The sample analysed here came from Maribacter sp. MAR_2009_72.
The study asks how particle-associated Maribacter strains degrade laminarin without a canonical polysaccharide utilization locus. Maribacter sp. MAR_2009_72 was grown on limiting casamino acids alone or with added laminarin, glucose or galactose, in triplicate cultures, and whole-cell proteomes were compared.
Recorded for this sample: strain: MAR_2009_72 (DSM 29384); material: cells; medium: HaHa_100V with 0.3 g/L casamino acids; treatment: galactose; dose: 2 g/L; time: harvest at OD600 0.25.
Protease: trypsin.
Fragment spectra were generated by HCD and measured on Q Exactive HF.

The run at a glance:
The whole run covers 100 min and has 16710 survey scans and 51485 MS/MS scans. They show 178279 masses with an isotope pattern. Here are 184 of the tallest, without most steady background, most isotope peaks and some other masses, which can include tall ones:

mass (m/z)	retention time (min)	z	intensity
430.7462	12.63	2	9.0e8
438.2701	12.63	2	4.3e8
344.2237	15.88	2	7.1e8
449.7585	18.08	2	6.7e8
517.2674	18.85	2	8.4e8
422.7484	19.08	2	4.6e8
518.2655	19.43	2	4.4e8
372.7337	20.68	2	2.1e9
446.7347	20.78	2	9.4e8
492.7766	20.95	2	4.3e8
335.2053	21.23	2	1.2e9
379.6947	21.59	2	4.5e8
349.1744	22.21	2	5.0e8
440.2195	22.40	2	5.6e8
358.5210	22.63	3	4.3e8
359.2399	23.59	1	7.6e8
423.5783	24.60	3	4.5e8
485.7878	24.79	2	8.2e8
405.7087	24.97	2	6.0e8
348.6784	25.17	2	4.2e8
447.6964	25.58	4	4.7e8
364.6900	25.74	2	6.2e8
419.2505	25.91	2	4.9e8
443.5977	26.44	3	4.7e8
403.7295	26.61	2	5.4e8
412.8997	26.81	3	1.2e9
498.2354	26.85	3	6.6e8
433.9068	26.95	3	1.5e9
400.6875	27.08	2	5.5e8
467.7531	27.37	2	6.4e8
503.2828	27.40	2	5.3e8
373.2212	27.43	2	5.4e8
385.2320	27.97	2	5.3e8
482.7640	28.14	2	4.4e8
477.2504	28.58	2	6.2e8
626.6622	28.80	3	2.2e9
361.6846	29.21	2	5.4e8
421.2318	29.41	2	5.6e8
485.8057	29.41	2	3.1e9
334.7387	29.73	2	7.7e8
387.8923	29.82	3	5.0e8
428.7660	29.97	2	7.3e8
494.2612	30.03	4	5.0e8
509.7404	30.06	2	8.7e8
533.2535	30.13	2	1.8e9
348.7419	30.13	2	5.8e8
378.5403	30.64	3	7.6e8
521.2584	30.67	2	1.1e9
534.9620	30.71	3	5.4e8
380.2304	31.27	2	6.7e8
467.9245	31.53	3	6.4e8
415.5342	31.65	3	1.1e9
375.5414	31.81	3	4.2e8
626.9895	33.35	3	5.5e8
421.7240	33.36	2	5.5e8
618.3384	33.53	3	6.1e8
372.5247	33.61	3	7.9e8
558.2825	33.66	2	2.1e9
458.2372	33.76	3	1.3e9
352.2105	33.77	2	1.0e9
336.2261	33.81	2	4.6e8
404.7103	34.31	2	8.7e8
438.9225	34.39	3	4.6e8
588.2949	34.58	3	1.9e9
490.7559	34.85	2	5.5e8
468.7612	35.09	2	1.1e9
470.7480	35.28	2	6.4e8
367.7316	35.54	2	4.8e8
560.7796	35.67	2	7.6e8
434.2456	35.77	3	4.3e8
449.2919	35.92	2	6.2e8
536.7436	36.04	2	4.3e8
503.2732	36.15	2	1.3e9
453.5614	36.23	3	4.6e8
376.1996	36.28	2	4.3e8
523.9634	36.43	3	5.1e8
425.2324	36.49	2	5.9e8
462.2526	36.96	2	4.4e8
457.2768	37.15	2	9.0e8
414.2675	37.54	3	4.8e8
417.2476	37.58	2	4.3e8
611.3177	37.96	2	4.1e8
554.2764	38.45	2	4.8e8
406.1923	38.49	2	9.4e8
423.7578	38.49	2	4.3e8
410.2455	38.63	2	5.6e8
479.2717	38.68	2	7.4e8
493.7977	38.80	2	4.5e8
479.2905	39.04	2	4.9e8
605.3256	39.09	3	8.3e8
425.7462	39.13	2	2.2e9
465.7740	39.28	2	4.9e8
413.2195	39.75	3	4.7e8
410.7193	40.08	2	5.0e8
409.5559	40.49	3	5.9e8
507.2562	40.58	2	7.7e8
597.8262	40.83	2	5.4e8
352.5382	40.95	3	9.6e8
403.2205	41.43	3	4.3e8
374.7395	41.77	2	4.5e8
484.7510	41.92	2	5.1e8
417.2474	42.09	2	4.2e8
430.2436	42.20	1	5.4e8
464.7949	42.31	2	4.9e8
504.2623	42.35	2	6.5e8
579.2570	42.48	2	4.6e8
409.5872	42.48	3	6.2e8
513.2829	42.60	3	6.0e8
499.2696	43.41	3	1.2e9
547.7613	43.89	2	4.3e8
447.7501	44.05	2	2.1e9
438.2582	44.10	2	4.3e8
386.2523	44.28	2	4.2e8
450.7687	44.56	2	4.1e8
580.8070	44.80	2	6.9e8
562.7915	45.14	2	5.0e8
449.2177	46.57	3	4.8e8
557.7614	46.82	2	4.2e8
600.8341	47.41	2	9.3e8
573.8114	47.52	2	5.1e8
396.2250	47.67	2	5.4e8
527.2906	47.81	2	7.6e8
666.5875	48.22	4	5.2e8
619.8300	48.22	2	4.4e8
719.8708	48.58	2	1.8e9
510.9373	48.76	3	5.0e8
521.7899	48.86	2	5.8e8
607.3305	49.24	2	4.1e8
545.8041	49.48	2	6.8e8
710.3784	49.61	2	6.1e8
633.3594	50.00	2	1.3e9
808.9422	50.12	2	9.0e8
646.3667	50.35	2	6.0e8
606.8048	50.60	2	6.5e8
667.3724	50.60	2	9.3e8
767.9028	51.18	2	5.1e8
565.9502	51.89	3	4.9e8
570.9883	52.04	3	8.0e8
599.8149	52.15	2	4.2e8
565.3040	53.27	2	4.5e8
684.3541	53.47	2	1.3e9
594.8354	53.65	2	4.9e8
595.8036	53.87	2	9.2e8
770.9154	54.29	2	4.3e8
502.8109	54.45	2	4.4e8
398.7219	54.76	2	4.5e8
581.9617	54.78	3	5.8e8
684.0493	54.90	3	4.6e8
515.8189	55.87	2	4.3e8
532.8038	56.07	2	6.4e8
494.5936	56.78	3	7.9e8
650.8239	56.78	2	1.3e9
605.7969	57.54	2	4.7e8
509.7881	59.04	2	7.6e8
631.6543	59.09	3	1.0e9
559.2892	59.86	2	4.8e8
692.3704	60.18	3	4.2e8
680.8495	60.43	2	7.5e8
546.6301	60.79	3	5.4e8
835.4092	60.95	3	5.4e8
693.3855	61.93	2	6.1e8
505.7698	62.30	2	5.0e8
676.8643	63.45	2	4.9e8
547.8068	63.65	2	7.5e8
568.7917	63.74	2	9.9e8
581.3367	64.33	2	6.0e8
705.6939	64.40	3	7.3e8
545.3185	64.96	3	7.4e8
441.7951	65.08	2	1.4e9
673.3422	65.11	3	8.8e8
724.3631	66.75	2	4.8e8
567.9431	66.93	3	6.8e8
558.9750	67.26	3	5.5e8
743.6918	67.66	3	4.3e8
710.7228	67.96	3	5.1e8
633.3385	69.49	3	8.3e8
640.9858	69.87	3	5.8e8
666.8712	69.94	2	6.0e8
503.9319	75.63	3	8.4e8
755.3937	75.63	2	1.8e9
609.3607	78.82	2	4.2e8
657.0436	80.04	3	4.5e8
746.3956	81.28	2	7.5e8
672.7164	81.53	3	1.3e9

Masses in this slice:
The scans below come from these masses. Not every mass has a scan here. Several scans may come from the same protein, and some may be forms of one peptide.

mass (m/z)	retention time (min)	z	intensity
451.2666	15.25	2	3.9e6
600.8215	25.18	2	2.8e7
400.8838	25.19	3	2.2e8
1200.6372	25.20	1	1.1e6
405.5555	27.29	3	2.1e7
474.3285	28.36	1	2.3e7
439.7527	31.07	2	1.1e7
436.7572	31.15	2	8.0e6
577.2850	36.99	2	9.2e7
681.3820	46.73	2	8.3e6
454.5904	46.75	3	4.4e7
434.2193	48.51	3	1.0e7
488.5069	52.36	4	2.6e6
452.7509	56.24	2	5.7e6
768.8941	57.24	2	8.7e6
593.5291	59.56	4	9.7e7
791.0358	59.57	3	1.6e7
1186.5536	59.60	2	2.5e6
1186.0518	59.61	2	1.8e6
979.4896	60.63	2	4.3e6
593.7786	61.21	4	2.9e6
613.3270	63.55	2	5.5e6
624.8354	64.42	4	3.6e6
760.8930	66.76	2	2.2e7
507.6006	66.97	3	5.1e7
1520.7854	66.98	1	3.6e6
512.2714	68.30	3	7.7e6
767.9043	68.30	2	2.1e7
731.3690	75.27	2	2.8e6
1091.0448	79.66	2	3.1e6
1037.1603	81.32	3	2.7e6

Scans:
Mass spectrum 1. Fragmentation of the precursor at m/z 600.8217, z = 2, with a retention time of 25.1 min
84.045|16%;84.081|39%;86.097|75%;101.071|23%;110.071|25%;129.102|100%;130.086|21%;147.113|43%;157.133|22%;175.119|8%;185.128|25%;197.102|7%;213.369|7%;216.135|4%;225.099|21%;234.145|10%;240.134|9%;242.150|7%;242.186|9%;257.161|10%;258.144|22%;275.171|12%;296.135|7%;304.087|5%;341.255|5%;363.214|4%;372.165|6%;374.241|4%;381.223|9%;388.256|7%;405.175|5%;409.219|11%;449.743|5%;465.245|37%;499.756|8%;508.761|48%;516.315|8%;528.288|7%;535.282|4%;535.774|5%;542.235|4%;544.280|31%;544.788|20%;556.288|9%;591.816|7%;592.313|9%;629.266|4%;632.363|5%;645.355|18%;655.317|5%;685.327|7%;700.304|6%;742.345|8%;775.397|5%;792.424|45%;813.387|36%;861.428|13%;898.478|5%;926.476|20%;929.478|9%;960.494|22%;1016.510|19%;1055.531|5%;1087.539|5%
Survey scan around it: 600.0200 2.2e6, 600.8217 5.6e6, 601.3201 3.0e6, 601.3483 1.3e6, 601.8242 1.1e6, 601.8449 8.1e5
Candidates:
#1 IASHFEQLQK | 99%
Fragment annotation: 147.113 y1+ | 275.171 y2+ | 388.256 y3+ | 516.315 y4+ | 645.355 y5+ | 792.424 y6+ | 929.478 y7+ | 465.245 y7++ | 1016.510 y8+ | 508.761 y8++ | 544.280 y9++ | 185.128 b2+ | 409.219 b4+ | 556.288 b5+ | 685.327 b6+ | 813.387 b7+ | 926.476 b8+ | 129.102 y1-H2O+ | 130.086 y1-NH3+ | 257.161 y2-H2O+ | 258.144 y2-NH3+ | 775.397 y6-NH3+ | 499.756 y8-H2O++ | 157.133 a2+ | 381.223 a4+ | 528.288 a5+ | 898.478 a8+ | 591.816 precursor-H2O++ | 592.313 precursor-NH3++ | 197.102 internal SH-CO | 225.099 internal SH | 242.150 internal QL | 296.135 internal ASH | 372.165 internal SHF | 405.175 internal FEQ | 542.235 internal HFEQ | 84.045 Imm-E-H2O | 84.081 Imm-K-NH3 | 86.097 Imm-L/I | 101.071 Imm-Q | 110.071 Imm-H

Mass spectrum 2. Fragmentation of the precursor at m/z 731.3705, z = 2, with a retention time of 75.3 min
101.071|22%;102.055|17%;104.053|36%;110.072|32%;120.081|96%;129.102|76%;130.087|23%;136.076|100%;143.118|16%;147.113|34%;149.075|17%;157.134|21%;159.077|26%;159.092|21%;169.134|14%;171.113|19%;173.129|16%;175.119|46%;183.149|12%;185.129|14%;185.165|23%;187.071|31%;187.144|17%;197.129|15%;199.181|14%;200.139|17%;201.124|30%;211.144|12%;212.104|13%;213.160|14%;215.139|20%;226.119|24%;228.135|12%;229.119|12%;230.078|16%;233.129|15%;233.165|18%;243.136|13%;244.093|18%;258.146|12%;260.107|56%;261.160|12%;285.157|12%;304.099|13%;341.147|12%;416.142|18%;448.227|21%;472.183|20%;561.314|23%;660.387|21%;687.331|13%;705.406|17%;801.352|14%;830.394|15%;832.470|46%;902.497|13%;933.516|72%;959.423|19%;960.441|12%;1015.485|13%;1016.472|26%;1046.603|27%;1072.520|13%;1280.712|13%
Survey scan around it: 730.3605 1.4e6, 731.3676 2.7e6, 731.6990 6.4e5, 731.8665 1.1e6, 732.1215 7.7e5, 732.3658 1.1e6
Candidates:
#1 DAGGDLTTAVLSWR | 99%
Fragment annotation: 175.119 y1+ | 448.227 y3+ | 561.314 y4+ | 660.387 y5+ | 832.470 y7+ | 933.516 y8+ | 1046.603 y9+ | 187.071 b2+ | 244.093 b3+ | 416.142 b5+ | 159.077 a2+ | 230.078 internal GGD | 159.092 Imm-W

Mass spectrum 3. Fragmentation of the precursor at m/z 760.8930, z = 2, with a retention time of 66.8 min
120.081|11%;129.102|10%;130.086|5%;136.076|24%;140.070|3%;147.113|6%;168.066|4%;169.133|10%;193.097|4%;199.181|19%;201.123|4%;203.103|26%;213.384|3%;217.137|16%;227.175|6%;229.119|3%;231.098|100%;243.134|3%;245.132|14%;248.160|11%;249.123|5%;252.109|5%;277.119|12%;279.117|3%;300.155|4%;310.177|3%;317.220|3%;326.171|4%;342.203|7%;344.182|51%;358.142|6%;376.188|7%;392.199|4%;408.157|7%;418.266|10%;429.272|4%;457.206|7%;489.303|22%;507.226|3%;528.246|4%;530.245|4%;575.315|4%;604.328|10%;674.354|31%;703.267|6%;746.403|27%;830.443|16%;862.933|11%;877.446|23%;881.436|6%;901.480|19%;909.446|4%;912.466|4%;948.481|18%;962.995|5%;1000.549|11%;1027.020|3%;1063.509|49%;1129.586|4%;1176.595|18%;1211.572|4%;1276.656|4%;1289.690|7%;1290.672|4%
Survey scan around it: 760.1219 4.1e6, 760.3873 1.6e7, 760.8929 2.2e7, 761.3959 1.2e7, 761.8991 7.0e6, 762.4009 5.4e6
Candidates:
#1 IMFEVAGVPMEVAK | 98%
Source protein: Large ribosomal subunit protein uL16 (rplP, A0ABY0UQY8, Maribacter dokdonensis)
Fragment annotation: 147.113 y1+ | 317.220 y3+ | 674.354 y6+ | 830.443 y8+ | 901.480 y9+ | 1000.549 y10+ | 1129.586 y11+ | 1276.656 y12+ | 245.132 b2+ | 392.199 b3+ | 129.102 y1-H2O+ | 130.086 y1-NH3+ | 201.123 y2-NH3+ | 217.137 a2+ | 120.081 Imm-F
Likely interfering peptide: TELIDAMAADAGITK, 2+, precursor 760.39. Ions: 231.098 b2+ | 248.160 y2+ | 344.182 b3+ | 418.266 y4+ | 489.303 y5+ | 604.328 y6+ | 746.403 y8+ | 877.446 y9+ | 948.481 y10+ | 1063.509 y11+ | 1176.595 y12+

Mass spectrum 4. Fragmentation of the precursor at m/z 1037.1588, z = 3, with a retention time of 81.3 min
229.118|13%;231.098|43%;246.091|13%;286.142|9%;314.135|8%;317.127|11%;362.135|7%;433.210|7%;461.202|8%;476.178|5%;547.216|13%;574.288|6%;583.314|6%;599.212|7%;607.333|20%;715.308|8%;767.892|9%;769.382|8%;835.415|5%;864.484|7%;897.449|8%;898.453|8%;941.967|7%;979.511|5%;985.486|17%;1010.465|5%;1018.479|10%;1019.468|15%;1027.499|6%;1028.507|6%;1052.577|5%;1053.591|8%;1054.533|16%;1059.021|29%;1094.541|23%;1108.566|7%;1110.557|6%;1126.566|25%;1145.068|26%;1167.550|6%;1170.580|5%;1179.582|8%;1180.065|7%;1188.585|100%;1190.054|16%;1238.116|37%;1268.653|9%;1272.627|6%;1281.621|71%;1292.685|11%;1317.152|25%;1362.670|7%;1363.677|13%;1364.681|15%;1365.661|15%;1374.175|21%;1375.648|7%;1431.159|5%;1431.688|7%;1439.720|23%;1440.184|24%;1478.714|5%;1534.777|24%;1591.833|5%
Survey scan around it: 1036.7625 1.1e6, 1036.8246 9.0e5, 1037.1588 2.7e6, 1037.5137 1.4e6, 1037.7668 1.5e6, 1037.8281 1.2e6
Candidates:
#1 TEMNASVSTAFSTLANEIDVFSADEFRR as its M+1 isotope | 99%
Fragment annotation: 607.333 y4+ | 1027.499 y8+ | 1126.566 y9+ | 941.967 y16++ | 985.486 y17++ | 1059.021 y18++ | 1094.541 y19++ | 1145.068 y20++ | 1188.585 y21++ | 1238.116 y22++ | 1281.621 y23++ | 1317.152 y24++ | 1374.175 y25++ | 231.098 b2+ | 362.135 b3+ | 476.178 b4+ | 547.216 b5+ | 1010.465 y8-NH3+ | 1108.566 y9-H2O+ | 1179.582 y21-H2O++ | 1180.065 y21-NH3++ | 1272.627 y23-H2O++ | 1365.661 y25-NH3++ | 1431.159 y26-NH3++ | 715.308 b7-H2O+ | 229.118 internal ID | 246.091 internal MN | 317.127 internal MNA | 1028.507 y8+ M+1

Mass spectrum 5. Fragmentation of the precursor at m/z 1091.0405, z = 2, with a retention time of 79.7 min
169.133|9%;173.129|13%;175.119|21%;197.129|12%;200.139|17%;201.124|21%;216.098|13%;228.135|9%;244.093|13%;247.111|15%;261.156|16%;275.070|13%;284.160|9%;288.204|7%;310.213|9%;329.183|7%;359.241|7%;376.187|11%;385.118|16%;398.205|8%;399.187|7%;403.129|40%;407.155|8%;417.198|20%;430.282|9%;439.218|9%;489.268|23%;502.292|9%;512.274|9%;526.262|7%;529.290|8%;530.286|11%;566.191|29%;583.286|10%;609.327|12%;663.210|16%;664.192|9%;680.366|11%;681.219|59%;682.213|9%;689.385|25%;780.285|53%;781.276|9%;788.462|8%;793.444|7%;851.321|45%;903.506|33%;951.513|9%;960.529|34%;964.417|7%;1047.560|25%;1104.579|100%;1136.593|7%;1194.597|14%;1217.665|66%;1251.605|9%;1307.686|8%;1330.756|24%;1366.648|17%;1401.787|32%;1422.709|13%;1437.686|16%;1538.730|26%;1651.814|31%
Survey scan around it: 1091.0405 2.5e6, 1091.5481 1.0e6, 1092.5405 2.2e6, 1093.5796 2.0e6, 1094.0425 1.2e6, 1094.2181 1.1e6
Candidates:
#1 LSTDILTADDLDDIAGLYEK | 99%
Fragment annotation: 439.218 y3+ | 609.327 y5+ | 680.366 y6+ | 793.444 y7+ | 1136.593 y10+ | 1251.605 y11+ | 1366.648 y12+ | 1437.686 y13+ | 1538.730 y14+ | 1651.814 y15+ | 201.124 b2+ | 417.198 b4+ | 530.286 b5+ | 284.160 b3-H2O+ | 399.187 b4-H2O+ | 512.274 b5-H2O+ | 173.129 a2+ | 502.292 a5+

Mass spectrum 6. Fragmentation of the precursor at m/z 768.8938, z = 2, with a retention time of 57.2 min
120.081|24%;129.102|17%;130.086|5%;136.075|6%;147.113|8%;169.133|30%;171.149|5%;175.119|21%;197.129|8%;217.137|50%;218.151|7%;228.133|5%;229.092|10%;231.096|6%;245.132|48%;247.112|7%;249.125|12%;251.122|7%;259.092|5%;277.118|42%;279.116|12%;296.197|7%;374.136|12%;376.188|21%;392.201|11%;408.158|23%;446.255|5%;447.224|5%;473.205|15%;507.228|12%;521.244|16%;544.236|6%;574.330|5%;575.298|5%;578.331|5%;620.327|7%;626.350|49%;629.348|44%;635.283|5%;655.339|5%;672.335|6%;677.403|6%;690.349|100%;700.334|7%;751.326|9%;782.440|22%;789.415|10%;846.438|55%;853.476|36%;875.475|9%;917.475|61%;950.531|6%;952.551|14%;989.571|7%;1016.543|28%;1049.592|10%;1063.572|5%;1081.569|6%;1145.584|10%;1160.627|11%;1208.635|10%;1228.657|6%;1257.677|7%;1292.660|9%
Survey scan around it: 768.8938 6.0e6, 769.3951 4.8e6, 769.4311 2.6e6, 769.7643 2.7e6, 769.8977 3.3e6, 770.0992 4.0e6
Relative to scan 3, this peptide measures about 16.00 Da heavier. Recurring here: that scan's b2+, b3+ and y1+. Moved by the same mass: scan 3's y6+ to 690.349, y8+ to 846.438, y9+ to 917.475, y10+ to 1016.543, y11+ to 1145.584.
Candidates:
#1 IMFEVAGVPM(ox)EVAK | 99%
Source protein: Large ribosomal subunit protein uL16 (rplP, A0ABY0UQY8, Maribacter dokdonensis)
Fragment annotation: 147.113 y1+ | 218.151 y2+ | 690.349 y6+ | 789.415 y7+ | 846.438 y8+ | 917.475 y9+ | 1016.543 y10+ | 1145.584 y11+ | 1292.660 y12+ | 245.132 b2+ | 392.201 b3+ | 521.244 b4+ | 129.102 y1-H2O+ | 130.086 y1-NH3+ | 626.350 y6-CH4SO+ | 672.335 y6-H2O+ | 782.440 y8-CH4SO+ | 853.476 y9-CH4SO+ | 952.551 y10-CH4SO+ | 1228.657 y12-CH4SO+ | 217.137 a2+ | 169.133 internal VP-CO | 197.129 internal VP | 228.133 internal VAG | 249.125 internal FE-CO | 251.122 internal MF-CO | 277.118 internal FE | 279.116 internal MF | 374.136 internal PM(ox)E | 376.188 internal FEV | 408.158 internal MFE | 447.224 internal FEVA | 473.205 internal VPM(ox)E | 507.228 internal MFEV | 120.081 Imm-F

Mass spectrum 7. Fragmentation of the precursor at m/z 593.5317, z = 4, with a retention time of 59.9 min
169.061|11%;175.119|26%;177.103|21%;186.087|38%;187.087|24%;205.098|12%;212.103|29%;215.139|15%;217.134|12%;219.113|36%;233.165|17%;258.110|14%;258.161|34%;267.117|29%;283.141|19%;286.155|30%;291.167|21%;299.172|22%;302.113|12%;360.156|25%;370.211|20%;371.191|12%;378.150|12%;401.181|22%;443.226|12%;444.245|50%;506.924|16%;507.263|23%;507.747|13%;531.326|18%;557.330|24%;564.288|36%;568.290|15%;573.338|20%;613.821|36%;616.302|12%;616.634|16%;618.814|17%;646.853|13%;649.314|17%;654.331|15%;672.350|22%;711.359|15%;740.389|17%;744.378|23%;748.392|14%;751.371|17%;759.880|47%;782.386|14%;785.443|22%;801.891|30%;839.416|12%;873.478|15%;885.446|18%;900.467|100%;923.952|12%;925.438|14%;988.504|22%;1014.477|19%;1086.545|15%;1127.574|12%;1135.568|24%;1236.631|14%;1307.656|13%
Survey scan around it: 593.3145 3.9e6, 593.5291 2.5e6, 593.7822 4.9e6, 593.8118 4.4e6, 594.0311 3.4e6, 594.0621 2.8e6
Candidates:
#1 YMTEPFDGGFVIEHVKDDSGK | 90%
Fragment annotation: 291.167 y3+ | 649.314 y6+ | 748.392 y7+ | 885.446 y8+ | 443.226 y8++ | 1014.477 y9+ | 507.747 y9++ | 1127.574 y10+ | 564.288 y10++ | 613.821 y11++ | 744.378 y14++ | 801.891 y15++ | 923.952 y17++ | 616.302 y17+++ | 378.150 b3-H2O+ | 267.117 a2+ | 360.156 internal PFD | 616.634 y17+++ M+1

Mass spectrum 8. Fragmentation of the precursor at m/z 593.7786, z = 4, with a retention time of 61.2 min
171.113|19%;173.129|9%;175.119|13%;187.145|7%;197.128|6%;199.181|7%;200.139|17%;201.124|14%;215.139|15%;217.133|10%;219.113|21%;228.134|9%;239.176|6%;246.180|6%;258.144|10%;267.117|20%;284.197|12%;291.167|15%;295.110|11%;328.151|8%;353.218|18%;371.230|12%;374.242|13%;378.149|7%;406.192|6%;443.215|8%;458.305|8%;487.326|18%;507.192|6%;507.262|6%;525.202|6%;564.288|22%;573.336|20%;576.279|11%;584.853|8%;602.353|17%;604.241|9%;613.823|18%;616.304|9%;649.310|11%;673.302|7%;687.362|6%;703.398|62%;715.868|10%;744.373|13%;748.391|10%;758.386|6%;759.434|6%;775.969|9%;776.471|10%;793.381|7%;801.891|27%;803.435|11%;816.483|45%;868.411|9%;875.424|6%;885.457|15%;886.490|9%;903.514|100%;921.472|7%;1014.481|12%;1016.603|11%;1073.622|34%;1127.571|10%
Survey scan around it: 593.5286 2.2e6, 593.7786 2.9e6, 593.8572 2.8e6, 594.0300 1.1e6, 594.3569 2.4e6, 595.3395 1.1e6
Candidates:
#1 YMTEPFDGGFVIEHVKDDSGK as its M+1 isotope | 99%
Fragment annotation: 291.167 y3+ | 406.192 y4+ | 649.310 y6+ | 748.391 y7+ | 1014.481 y9+ | 1127.571 y10+ | 564.288 y10++ | 613.823 y11++ | 687.362 y12++ | 715.868 y13++ | 744.373 y14++ | 801.891 y15++ | 875.424 y16++ | 616.304 y17+++ | 295.110 b2+ | 525.202 b4+ | 868.411 y8-NH3+ | 793.381 y15-NH3++ | 378.149 b3-H2O+ | 507.192 b4-H2O+ | 604.241 b5-H2O+ | 267.117 a2+ | 328.151 internal TEP

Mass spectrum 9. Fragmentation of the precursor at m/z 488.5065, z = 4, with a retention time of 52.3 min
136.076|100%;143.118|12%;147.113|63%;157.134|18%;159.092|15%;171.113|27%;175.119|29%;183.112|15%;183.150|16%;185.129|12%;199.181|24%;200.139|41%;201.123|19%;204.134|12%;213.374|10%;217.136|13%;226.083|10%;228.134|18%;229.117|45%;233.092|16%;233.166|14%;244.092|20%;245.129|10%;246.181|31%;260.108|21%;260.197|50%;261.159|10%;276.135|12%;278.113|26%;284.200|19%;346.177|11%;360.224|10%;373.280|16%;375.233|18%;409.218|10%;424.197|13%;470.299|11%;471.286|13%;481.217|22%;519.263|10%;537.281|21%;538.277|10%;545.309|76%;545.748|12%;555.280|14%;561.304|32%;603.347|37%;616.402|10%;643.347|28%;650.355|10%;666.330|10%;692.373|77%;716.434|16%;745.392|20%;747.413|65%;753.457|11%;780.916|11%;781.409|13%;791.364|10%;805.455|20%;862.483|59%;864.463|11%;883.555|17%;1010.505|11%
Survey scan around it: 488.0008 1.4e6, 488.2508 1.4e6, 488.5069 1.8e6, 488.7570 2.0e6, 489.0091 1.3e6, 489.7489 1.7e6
Candidates:
#1 YNIAGFFQEQHKLEVK | 99%
Fragment annotation: 147.113 y1+ | 246.181 y2+ | 616.402 y5+ | 753.457 y6+ | 643.347 y10++ | 745.392 y12++ | 780.916 y13++ | 278.113 b2+ | 519.263 b5+ | 666.330 b6+ | 470.299 y4-H2O+ | 471.286 y4-NH3+ | 561.304 y9-NH3++ | 276.135 internal AGF | 136.076 Imm-Y

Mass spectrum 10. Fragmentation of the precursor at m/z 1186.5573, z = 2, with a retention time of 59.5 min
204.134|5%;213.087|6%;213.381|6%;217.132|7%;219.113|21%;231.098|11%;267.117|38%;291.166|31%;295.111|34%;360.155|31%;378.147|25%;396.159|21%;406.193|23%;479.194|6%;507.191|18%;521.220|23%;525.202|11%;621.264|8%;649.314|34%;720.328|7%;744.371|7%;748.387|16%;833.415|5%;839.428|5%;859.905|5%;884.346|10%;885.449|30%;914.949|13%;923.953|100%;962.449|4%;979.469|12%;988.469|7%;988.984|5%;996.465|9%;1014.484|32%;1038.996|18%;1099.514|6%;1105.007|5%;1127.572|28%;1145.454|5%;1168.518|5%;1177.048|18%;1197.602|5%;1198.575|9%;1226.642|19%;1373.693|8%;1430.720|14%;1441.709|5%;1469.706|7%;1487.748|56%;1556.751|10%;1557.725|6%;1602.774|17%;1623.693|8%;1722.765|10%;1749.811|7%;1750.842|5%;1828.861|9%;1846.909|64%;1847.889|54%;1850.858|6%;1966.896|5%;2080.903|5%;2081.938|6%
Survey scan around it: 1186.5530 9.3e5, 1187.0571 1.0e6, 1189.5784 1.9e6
Candidates:
#1 YMTEPFDGGFVIEHVKDDSGK as its M+1 isotope | 99%
Fragment annotation: 204.134 y2+ | 291.166 y3+ | 406.193 y4+ | 521.220 y5+ | 649.314 y6+ | 748.387 y7+ | 885.449 y8+ | 1014.484 y9+ | 1127.572 y10+ | 1226.642 y11+ | 1373.693 y12+ | 1430.720 y13+ | 1487.748 y14+ | 744.371 y14++ | 1602.774 y15+ | 1749.811 y16+ | 1846.909 y17+ | 923.953 y17++ | 988.469 y18++ | 1038.996 y19++ | 295.111 b2+ | 396.159 b3+ | 525.202 b4+ | 884.346 b7+ | 1145.454 b10+ | 1623.693 b14+ | 1722.765 b15+ | 1850.858 b16+ | 2080.903 b18+ | 996.465 y9-H2O+ | 1828.861 y17-H2O+ | 914.949 y17-H2O++ | 979.469 y18-H2O++ | 378.147 b3-H2O+ | 507.191 b4-H2O+ | 267.117 a2+ | 1177.048 precursor-H2O++ | 213.087 internal TE-H2O | 231.098 internal TE | 360.155 internal PFD | 621.264 internal PFDGGF

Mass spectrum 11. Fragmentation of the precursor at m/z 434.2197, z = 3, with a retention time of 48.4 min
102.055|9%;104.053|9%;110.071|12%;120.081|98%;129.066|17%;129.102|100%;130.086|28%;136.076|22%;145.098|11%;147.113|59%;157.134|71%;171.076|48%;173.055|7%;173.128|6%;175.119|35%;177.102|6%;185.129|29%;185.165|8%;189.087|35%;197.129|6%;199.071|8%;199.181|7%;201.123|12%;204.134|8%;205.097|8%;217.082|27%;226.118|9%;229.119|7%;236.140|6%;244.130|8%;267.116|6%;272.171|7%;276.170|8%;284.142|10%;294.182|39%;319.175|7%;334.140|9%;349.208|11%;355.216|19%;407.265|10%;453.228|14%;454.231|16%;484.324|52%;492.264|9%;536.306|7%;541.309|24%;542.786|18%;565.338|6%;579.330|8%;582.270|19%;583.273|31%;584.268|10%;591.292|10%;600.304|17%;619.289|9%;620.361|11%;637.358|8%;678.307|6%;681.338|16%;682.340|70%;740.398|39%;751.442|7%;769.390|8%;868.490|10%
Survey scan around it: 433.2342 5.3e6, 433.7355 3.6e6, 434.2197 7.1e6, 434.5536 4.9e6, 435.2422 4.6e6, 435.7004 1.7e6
Candidates:
#1 TDTDKGFEIFK | 99%
Fragment annotation: 147.113 y1+ | 294.182 y2+ | 407.265 y3+ | 204.134 y3++ | 536.306 y4+ | 740.398 y6+ | 868.490 y7+ | 492.264 y8++ | 542.786 y9++ | 600.304 y10++ | 217.082 b2+ | 129.102 y1-H2O+ | 130.086 y1-NH3+ | 276.170 y2-H2O+ | 591.292 y10-H2O++ | 199.071 b2-H2O+ | 189.087 a2+ | 334.140 internal GFE | 102.055 Imm-E | 120.081 Imm-F

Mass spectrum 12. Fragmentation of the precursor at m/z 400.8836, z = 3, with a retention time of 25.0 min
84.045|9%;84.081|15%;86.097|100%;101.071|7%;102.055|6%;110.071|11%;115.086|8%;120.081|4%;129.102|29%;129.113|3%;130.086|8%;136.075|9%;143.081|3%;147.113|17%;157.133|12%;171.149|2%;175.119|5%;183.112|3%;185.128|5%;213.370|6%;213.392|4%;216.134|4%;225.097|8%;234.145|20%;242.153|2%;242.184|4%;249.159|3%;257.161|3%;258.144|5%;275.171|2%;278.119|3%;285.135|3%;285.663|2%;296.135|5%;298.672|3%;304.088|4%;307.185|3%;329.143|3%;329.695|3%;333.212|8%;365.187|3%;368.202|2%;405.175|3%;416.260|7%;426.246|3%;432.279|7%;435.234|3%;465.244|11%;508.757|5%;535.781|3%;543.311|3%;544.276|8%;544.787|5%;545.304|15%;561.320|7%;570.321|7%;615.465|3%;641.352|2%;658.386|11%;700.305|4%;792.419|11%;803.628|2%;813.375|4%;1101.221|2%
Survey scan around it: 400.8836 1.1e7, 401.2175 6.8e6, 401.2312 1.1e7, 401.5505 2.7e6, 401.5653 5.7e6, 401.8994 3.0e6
The same neutral mass as scan 1, in a different charge state and at about the same time. Shared peaks include scan 1's b2+, b7+, y1+, y2+, y6+, y7++, y8++ and y9++.
Candidates:
#1 IASHFEQLQK | 99%
Fragment annotation: 147.113 y1+ | 275.171 y2+ | 792.419 y6+ | 465.244 y7++ | 508.757 y8++ | 544.276 y9++ | 185.128 b2+ | 813.375 b7+ | 129.102 y1-H2O+ | 130.086 y1-NH3+ | 257.161 y2-H2O+ | 258.144 y2-NH3+ | 157.133 a2+ | 225.097 internal SH | 285.135 internal HF | 296.135 internal ASH | 405.175 internal FEQ | 84.045 Imm-E-H2O | 84.081 Imm-K-NH3 | 86.097 Imm-L/I | 101.071 Imm-Q | 102.055 Imm-E | 110.071 Imm-H | 120.081 Imm-F

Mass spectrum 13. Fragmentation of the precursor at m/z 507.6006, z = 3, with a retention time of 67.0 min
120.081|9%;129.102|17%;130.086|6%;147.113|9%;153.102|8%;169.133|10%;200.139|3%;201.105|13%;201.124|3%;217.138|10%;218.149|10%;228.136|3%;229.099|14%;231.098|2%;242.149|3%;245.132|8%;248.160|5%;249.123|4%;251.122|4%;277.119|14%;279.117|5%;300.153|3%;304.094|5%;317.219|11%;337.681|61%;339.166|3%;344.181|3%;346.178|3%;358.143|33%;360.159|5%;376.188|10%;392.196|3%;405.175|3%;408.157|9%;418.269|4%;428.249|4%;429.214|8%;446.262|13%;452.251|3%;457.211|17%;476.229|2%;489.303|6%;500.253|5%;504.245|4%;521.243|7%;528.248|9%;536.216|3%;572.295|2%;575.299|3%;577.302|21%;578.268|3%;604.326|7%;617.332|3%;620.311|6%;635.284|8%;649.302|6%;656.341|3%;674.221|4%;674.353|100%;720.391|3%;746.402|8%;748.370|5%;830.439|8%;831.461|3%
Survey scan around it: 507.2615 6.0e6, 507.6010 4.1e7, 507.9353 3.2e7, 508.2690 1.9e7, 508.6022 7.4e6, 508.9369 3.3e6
Same neutral mass as scan 3, at another charge and at about the same time. Recurring here: scan 3's b2+, b3+, y1+, y3+, y6+ and y8+.
Candidates:
#1 IMFEVAGVPMEVAK | 99%
Source protein: Large ribosomal subunit protein uL16 (rplP, A0ABY0UQY8, Maribacter dokdonensis)
Fragment annotation: 147.113 y1+ | 218.149 y2+ | 317.219 y3+ | 446.262 y4+ | 577.302 y5+ | 674.353 y6+ | 337.681 y6++ | 830.439 y8+ | 245.132 b2+ | 392.196 b3+ | 521.243 b4+ | 620.311 b5+ | 748.370 b7+ | 129.102 y1-H2O+ | 130.086 y1-NH3+ | 200.139 y2-H2O+ | 201.124 y2-NH3+ | 428.249 y4-H2O+ | 656.341 y6-H2O+ | 217.138 a2+ | 201.105 internal PM-CO | 228.136 internal VAG | 229.099 internal PM | 249.123 internal FE-CO | 251.122 internal MF-CO | 277.119 internal FE | 279.117 internal MF | 300.153 internal EVA | 358.143 internal PME | 360.159 internal MEV | 376.188 internal FEV | 408.157 internal MFE | 457.211 internal VPME | 528.248 internal PMEVA | 120.081 Imm-F
Likely interfering peptide: TELIDAMAADAGITK, 3+, precursor 507.26. Ions: 231.098 b2+ | 248.160 y2+ | 344.181 b3+ | 418.269 y4+ | 489.303 y5+ | 572.295 b5+ | 604.326 y6+ | 746.402 y8+

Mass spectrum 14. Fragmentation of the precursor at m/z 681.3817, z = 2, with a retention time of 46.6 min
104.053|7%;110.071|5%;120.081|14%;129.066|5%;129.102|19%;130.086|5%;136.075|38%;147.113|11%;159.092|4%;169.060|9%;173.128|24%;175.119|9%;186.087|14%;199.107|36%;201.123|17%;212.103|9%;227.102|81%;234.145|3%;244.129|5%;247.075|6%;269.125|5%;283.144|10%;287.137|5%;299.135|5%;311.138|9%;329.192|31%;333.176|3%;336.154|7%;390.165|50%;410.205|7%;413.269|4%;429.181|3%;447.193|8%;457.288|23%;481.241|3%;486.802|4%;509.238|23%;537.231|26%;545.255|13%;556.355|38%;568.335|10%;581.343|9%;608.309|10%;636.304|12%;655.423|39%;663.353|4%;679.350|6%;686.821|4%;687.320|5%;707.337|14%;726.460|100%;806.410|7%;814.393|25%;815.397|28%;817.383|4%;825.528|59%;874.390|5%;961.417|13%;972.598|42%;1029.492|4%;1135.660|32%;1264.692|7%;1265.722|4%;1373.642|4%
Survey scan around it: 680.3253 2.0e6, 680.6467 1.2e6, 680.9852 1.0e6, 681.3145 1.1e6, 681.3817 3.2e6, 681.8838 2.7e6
Candidates:
#1 PEYFVAVVKPGR | 99%
Source protein: Large ribosomal subunit protein uL16 (rplP, A0ABY0UQY8, Maribacter dokdonensis)
Fragment annotation: 175.119 y1+ | 329.192 y3+ | 457.288 y4+ | 556.355 y5+ | 655.423 y6+ | 726.460 y7+ | 825.528 y8+ | 413.269 y8++ | 972.598 y9+ | 486.802 y9++ | 1135.660 y10+ | 568.335 y10++ | 1264.692 y11+ | 227.102 b2+ | 390.165 b3+ | 537.231 b4+ | 636.304 b5+ | 707.337 b6+ | 806.410 b7+ | 199.107 a2+ | 509.238 a4+ | 608.309 a5+ | 283.144 internal YF-CO | 311.138 internal YF | 410.205 internal YFV | 481.241 internal YFVA | 120.081 Imm-F | 136.075 Imm-Y

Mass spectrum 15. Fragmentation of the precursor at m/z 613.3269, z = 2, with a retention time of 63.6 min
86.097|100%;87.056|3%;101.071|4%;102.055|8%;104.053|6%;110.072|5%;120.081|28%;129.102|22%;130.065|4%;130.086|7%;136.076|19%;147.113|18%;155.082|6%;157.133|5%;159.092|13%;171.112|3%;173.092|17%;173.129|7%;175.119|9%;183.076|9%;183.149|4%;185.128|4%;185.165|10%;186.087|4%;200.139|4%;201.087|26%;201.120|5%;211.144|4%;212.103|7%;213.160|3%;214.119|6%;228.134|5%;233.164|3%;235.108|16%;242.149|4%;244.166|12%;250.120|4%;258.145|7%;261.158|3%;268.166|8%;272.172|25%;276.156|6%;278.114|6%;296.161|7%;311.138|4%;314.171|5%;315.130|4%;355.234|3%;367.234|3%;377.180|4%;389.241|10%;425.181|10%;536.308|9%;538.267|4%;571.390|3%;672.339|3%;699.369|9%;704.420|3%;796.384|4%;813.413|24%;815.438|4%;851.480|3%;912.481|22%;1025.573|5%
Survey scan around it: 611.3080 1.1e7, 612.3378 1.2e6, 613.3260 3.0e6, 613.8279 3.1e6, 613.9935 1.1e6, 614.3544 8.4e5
Candidates:
#1 EAIVNYFLEK | 99%
Fragment annotation: 147.113 y1+ | 276.156 y2+ | 389.241 y3+ | 536.308 y4+ | 699.369 y5+ | 813.413 y6+ | 912.481 y7+ | 1025.573 y8+ | 201.087 b2+ | 314.171 b3+ | 129.102 y1-H2O+ | 130.086 y1-NH3+ | 258.145 y2-H2O+ | 796.384 y6-NH3+ | 183.076 b2-H2O+ | 296.161 b3-H2O+ | 672.339 b6-H2O+ | 102.055 a1+ | 173.092 a2+ | 157.133 internal AI-CO | 185.128 internal AI | 185.165 internal IV-CO | 213.160 internal IV | 214.119 internal VN | 233.164 internal FL-CO | 250.120 internal NY-CO | 261.158 internal FL | 278.114 internal NY | 311.138 internal YF | 377.180 internal VNY | 425.181 internal NYF | 538.267 internal NYFL | 86.097 Imm-L/I | 87.056 Imm-N | 120.081 Imm-F | 136.076 Imm-Y

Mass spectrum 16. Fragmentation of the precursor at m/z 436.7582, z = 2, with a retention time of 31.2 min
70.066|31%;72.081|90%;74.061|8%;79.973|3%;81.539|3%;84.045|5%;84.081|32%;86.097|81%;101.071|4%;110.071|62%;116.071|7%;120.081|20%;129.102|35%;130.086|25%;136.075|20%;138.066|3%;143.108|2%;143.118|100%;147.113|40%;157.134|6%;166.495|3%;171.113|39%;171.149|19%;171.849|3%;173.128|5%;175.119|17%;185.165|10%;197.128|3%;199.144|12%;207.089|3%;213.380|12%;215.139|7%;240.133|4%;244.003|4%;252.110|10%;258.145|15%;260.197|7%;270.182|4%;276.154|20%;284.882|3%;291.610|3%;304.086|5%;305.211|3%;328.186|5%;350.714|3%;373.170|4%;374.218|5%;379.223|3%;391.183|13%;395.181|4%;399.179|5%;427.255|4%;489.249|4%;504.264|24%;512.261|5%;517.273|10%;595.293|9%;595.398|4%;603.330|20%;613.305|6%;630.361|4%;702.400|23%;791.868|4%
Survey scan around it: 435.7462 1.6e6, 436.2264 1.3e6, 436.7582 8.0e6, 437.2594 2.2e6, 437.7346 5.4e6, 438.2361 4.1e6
Candidates:
#1 AVVVLDEK | 99%
Fragment annotation: 147.113 y1+ | 276.154 y2+ | 391.183 y3+ | 504.264 y4+ | 603.330 y5+ | 702.400 y6+ | 171.113 b2+ | 270.182 b3+ | 129.102 y1-H2O+ | 130.086 y1-NH3+ | 258.145 y2-H2O+ | 373.170 y3-H2O+ | 143.118 a2+ | 171.149 internal VV-CO | 199.144 internal VV | 328.186 internal VLD | 427.255 internal VVLD | 72.081 Imm-V | 84.045 Imm-E-H2O | 84.081 Imm-K-NH3 | 86.097 Imm-L/I

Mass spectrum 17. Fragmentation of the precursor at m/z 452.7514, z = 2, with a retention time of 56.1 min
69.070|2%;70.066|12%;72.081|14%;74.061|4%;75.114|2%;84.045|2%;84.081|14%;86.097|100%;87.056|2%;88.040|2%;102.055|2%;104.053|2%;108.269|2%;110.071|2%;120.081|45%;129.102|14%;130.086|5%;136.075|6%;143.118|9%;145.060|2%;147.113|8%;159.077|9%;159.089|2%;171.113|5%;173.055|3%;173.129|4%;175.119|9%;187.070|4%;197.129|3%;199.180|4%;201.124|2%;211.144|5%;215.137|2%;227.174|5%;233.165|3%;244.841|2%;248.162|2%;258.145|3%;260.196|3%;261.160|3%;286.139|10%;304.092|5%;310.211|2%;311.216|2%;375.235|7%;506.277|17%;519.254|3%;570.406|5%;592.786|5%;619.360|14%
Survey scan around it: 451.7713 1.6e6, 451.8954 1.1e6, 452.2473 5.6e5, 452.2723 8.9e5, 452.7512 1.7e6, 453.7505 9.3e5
Candidates:
#1 DGLLMSIR | 75%
#2 none of these | 25%
Fragment annotation: 175.119 y1+ | 375.235 y3+ | 506.277 y4+ | 619.360 y5+ | 173.055 b2+ | 286.139 b3+ | 88.040 a1+ | 145.060 a2+ | 258.145 a3+ | 143.118 internal GL-CO | 171.113 internal GL | 173.129 internal SI-CO | 199.180 internal LL-CO | 201.124 internal SI | 227.174 internal LL | 86.097 Imm-L/I | 104.053 Imm-M

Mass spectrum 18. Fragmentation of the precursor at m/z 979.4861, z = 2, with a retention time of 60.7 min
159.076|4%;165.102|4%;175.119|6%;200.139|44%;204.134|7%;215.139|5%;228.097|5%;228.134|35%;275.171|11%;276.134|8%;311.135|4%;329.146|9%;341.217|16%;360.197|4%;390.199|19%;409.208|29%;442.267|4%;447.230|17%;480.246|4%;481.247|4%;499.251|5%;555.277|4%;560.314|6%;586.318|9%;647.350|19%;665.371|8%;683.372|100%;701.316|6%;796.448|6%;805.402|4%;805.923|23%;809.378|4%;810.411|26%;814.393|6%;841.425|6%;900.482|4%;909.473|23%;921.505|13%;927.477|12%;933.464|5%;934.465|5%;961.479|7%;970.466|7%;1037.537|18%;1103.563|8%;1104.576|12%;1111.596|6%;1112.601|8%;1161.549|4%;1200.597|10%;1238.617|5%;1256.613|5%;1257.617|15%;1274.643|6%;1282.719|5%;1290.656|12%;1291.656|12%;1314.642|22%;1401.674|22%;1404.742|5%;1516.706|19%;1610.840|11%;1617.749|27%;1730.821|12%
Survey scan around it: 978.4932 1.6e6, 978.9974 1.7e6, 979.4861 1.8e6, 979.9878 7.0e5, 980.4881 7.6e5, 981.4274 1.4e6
Candidates:
#1 NILTDSGGYQVYSLSANR | 99%
Fragment annotation: 175.119 y1+ | 360.197 y3+ | 447.230 y4+ | 560.314 y5+ | 647.350 y6+ | 810.411 y7+ | 909.473 y8+ | 1037.537 y9+ | 1200.597 y10+ | 1257.617 y11+ | 1314.642 y12+ | 1401.674 y13+ | 1516.706 y14+ | 1617.749 y15+ | 809.378 y15++ | 1730.821 y16+ | 228.134 b2+ | 341.217 b3+ | 442.267 b4+ | 200.139 a2+ | 970.466 precursor-H2O++ | 159.076 internal SA | 215.139 internal LT

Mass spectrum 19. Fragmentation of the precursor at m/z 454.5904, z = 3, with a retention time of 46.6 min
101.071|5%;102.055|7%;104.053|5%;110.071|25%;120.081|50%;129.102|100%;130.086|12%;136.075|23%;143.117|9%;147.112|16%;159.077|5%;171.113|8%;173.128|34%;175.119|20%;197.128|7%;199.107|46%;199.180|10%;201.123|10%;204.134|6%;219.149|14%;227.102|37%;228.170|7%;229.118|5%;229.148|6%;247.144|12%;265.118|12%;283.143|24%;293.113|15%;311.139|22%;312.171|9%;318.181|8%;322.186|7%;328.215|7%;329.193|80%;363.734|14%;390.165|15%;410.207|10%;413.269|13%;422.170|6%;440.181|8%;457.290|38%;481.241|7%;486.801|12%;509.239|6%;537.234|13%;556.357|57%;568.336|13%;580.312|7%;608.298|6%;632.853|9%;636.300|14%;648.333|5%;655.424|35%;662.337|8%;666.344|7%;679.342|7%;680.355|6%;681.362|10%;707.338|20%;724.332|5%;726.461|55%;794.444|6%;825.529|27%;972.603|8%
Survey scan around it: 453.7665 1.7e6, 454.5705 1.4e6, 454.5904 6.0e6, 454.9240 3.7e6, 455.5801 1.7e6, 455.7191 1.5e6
The same neutral mass as scan 14, in a different charge state and at about the same time. Recurring here: scan 14's y5+, y6+, y7+, y8+, y8++, y9+, y9++ and y10++.
Candidates:
#1 PEYFVAVVKPGR | 99%
Source protein: Large ribosomal subunit protein uL16 (rplP, A0ABY0UQY8, Maribacter dokdonensis)
Fragment annotation: 175.119 y1+ | 329.193 y3+ | 457.290 y4+ | 229.148 y4++ | 556.357 y5+ | 655.424 y6+ | 328.215 y6++ | 726.461 y7+ | 363.734 y7++ | 825.529 y8+ | 413.269 y8++ | 972.603 y9+ | 486.801 y9++ | 568.336 y10++ | 632.853 y11++ | 227.102 b2+ | 390.165 b3+ | 537.234 b4+ | 636.300 b5+ | 707.338 b6+ | 199.107 a2+ | 509.239 a4+ | 679.342 a6+ | 143.117 internal VA-CO | 171.113 internal VA | 219.149 internal FV-CO | 228.170 internal VK | 247.144 internal FV | 265.118 internal EY-CO | 283.143 internal YF-CO | 293.113 internal EY | 311.139 internal YF | 318.181 internal FVA | 410.207 internal YFV | 422.170 internal EYF-H2O | 440.181 internal EYF | 481.241 internal YFVA | 102.055 Imm-E | 120.081 Imm-F | 136.075 Imm-Y

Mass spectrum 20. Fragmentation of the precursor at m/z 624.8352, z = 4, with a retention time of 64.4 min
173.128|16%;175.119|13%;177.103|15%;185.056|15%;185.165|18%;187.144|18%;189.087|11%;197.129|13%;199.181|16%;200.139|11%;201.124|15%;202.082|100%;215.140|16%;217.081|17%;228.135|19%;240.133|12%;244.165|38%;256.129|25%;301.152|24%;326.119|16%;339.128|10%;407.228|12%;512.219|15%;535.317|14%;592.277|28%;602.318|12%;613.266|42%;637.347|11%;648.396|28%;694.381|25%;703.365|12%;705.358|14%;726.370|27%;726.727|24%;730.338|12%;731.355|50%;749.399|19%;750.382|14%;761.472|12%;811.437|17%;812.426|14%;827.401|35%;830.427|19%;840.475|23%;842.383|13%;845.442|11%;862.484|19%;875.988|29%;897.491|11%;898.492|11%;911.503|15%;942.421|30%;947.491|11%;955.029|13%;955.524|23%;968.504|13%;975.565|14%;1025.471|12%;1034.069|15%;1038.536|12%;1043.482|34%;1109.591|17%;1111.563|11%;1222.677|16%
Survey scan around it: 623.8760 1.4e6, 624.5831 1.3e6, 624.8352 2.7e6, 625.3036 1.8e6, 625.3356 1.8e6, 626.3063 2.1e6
Candidates:
#1 SNVQGTSAATLDKLANIFKEYPK as its M+1 isotope | 98%
Fragment annotation: 244.165 y2+ | 407.228 y3+ | 811.437 y6+ | 1109.591 y9+ | 1222.677 y10+ | 840.475 y14++ | 875.988 y15++ | 911.503 y16++ | 955.029 y17++ | 1034.069 y19++ | 202.082 b2+ | 301.152 b3+ | 185.056 b2-NH3+ | 955.524 y17++ M+1

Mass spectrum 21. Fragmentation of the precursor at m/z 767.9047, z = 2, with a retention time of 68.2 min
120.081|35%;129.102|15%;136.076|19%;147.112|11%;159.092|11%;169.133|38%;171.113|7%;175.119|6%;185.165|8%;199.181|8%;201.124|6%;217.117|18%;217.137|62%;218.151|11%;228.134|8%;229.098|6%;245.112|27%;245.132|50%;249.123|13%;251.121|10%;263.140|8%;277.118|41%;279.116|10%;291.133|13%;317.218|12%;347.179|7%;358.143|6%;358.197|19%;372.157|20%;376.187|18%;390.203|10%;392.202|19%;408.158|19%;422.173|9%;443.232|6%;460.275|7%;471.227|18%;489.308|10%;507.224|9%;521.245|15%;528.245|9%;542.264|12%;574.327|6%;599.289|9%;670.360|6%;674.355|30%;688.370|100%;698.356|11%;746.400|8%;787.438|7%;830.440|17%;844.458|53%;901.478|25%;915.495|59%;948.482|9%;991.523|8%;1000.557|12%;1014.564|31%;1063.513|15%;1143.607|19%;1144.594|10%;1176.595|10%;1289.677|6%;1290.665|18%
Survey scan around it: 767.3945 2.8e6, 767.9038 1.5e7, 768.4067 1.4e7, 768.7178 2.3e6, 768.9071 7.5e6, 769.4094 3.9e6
Compared with scan 13, this peptide measures about 14.01 Da heavier. Recurring here: scan 13's b2+, b3+, b4+, y1+, y2+ and y3+. Shifted by that mass: that scan's y4+ to 460.275, y6+ to 688.370, y8+ to 844.458.
Candidates:
#1 IMFEVAGVPME(me)VAK | 90%
Source protein: Large ribosomal subunit protein uL16 (rplP, A0ABY0UQY8, Maribacter dokdonensis)
Fragment annotation: 147.112 y1+ | 218.151 y2+ | 317.218 y3+ | 460.275 y4+ | 688.370 y6+ | 787.438 y7+ | 844.458 y8+ | 915.495 y9+ | 1014.564 y10+ | 1143.607 y11+ | 1290.665 y12+ | 245.132 b2+ | 392.202 b3+ | 521.245 b4+ | 129.102 y1-H2O+ | 201.124 y2-NH3+ | 670.360 y6-H2O+ | 217.137 a2+ | 171.113 internal VA | 228.134 internal VAG | 229.098 internal PM | 249.123 internal FE-CO | 251.121 internal MF-CO | 277.118 internal FE | 279.116 internal MF | 372.157 internal PME(me) | 376.187 internal FEV | 408.158 internal MFE | 471.227 internal VPME(me) | 507.224 internal MFEV | 542.264 internal PME(me)VA | 120.081 Imm-F

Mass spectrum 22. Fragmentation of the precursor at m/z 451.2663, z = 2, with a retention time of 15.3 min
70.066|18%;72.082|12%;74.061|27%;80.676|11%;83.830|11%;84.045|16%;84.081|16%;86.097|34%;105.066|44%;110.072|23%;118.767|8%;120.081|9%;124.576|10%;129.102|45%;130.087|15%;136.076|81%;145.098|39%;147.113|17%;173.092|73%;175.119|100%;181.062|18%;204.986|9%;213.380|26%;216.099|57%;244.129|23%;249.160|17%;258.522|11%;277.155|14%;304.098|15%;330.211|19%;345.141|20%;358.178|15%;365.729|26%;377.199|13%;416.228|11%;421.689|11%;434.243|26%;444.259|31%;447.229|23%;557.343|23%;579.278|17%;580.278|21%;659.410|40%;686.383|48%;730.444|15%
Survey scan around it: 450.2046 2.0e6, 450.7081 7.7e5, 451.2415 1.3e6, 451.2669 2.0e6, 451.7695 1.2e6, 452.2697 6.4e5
Candidates: not identified

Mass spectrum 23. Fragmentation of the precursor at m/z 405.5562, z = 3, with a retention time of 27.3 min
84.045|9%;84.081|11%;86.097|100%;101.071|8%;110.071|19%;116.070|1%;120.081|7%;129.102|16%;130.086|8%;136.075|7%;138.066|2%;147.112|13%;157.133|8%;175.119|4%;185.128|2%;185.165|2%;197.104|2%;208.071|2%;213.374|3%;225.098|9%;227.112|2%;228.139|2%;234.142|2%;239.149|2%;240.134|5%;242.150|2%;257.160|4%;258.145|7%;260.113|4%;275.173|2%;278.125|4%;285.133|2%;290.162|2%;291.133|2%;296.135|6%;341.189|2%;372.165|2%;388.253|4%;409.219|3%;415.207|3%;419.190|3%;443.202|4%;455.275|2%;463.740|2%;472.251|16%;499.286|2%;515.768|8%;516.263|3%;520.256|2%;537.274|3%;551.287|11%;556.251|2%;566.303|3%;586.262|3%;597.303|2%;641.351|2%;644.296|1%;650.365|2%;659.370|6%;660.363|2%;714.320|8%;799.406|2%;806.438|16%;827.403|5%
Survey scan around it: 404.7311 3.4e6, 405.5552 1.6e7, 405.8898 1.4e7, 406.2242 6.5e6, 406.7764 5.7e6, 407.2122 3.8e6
Against scan 12, the neutral mass is about 14.02 Da heavier. Shared peaks include scan 12's b2+, y1+ and y2+. Moved by the same mass, divided by the ion's charge: scan 12's b7+ to 827.403, y6+ to 806.438, y7++ to 472.251, y8++ to 515.768, y9++ to 551.287.
Candidates:
#1 IASHFE(me)QLQK | 90%
Fragment annotation: 147.112 y1+ | 275.173 y2+ | 388.253 y3+ | 659.370 y5+ | 806.438 y6+ | 472.251 y7++ | 515.768 y8++ | 551.287 y9++ | 185.128 b2+ | 409.219 b4+ | 827.403 b7+ | 129.102 y1-H2O+ | 130.086 y1-NH3+ | 257.160 y2-H2O+ | 258.145 y2-NH3+ | 499.286 y4-NH3+ | 463.740 y7-NH3++ | 157.133 a2+ | 799.406 a7+ | 197.104 internal SH-CO | 225.098 internal SH | 242.150 internal QL | 278.125 internal ASH-H2O | 285.133 internal HF | 291.133 internal FE(me) | 296.135 internal ASH | 372.165 internal SHF | 419.190 internal FE(me)Q | 443.202 internal ASHF | 556.251 internal HFE(me)Q | 84.045 Imm-Q-NH3 | 84.081 Imm-K-NH3 | 86.097 Imm-L/I | 101.071 Imm-Q | 110.071 Imm-H | 120.081 Imm-F

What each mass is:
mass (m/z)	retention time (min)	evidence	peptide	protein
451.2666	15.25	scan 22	no label	-
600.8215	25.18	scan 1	IASHFEQLQK	-
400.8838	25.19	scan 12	IASHFEQLQK	-
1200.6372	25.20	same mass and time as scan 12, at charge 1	IASHFEQLQK	-
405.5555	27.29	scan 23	IASHFE(me)QLQK	-
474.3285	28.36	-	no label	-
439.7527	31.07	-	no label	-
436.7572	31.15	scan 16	AVVVLDEK	-
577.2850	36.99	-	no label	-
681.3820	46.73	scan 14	PEYFVAVVKPGR	rplP
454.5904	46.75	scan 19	PEYFVAVVKPGR	rplP
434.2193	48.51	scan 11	TDTDKGFEIFK	-
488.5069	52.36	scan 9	YNIAGFFQEQHKLEVK	-
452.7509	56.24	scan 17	DGLLMSIR (uncertain)	-
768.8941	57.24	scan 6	IMFEVAGVPM(ox)EVAK	rplP
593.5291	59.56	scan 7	YMTEPFDGGFVIEHVKDDSGK	-
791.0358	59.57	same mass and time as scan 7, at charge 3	YMTEPFDGGFVIEHVKDDSGK	-
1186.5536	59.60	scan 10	YMTEPFDGGFVIEHVKDDSGK as its M+1 isotope	-
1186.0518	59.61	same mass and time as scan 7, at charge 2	YMTEPFDGGFVIEHVKDDSGK	-
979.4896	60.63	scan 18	NILTDSGGYQVYSLSANR	-
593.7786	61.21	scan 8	YMTEPFDGGFVIEHVKDDSGK as its M+1 isotope	-
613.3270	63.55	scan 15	EAIVNYFLEK	-
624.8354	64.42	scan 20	SNVQGTSAATLDKLANIFKEYPK as its M+1 isotope	-
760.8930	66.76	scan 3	IMFEVAGVPMEVAK	rplP
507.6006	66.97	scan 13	IMFEVAGVPMEVAK	rplP
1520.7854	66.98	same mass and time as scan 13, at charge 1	IMFEVAGVPMEVAK	rplP
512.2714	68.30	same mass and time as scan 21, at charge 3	IMFEVAGVPME(me)VAK	rplP
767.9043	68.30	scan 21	IMFEVAGVPME(me)VAK	rplP
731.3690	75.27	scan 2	DAGGDLTTAVLSWR	-
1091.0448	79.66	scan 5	LSTDILTADDLDDIAGLYEK	-
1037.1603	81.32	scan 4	TEMNASVSTAFSTLANEIDVFSADEFRR as its M+1 isotope	-

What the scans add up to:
- Scans 3, 6, 13, 14, 19 and 21: 2 peptides of Large ribosomal subunit protein uL16 (rplP, A0ABY0UQY8, Maribacter dokdonensis). These scans cover residues 91-116 of its 142 residues.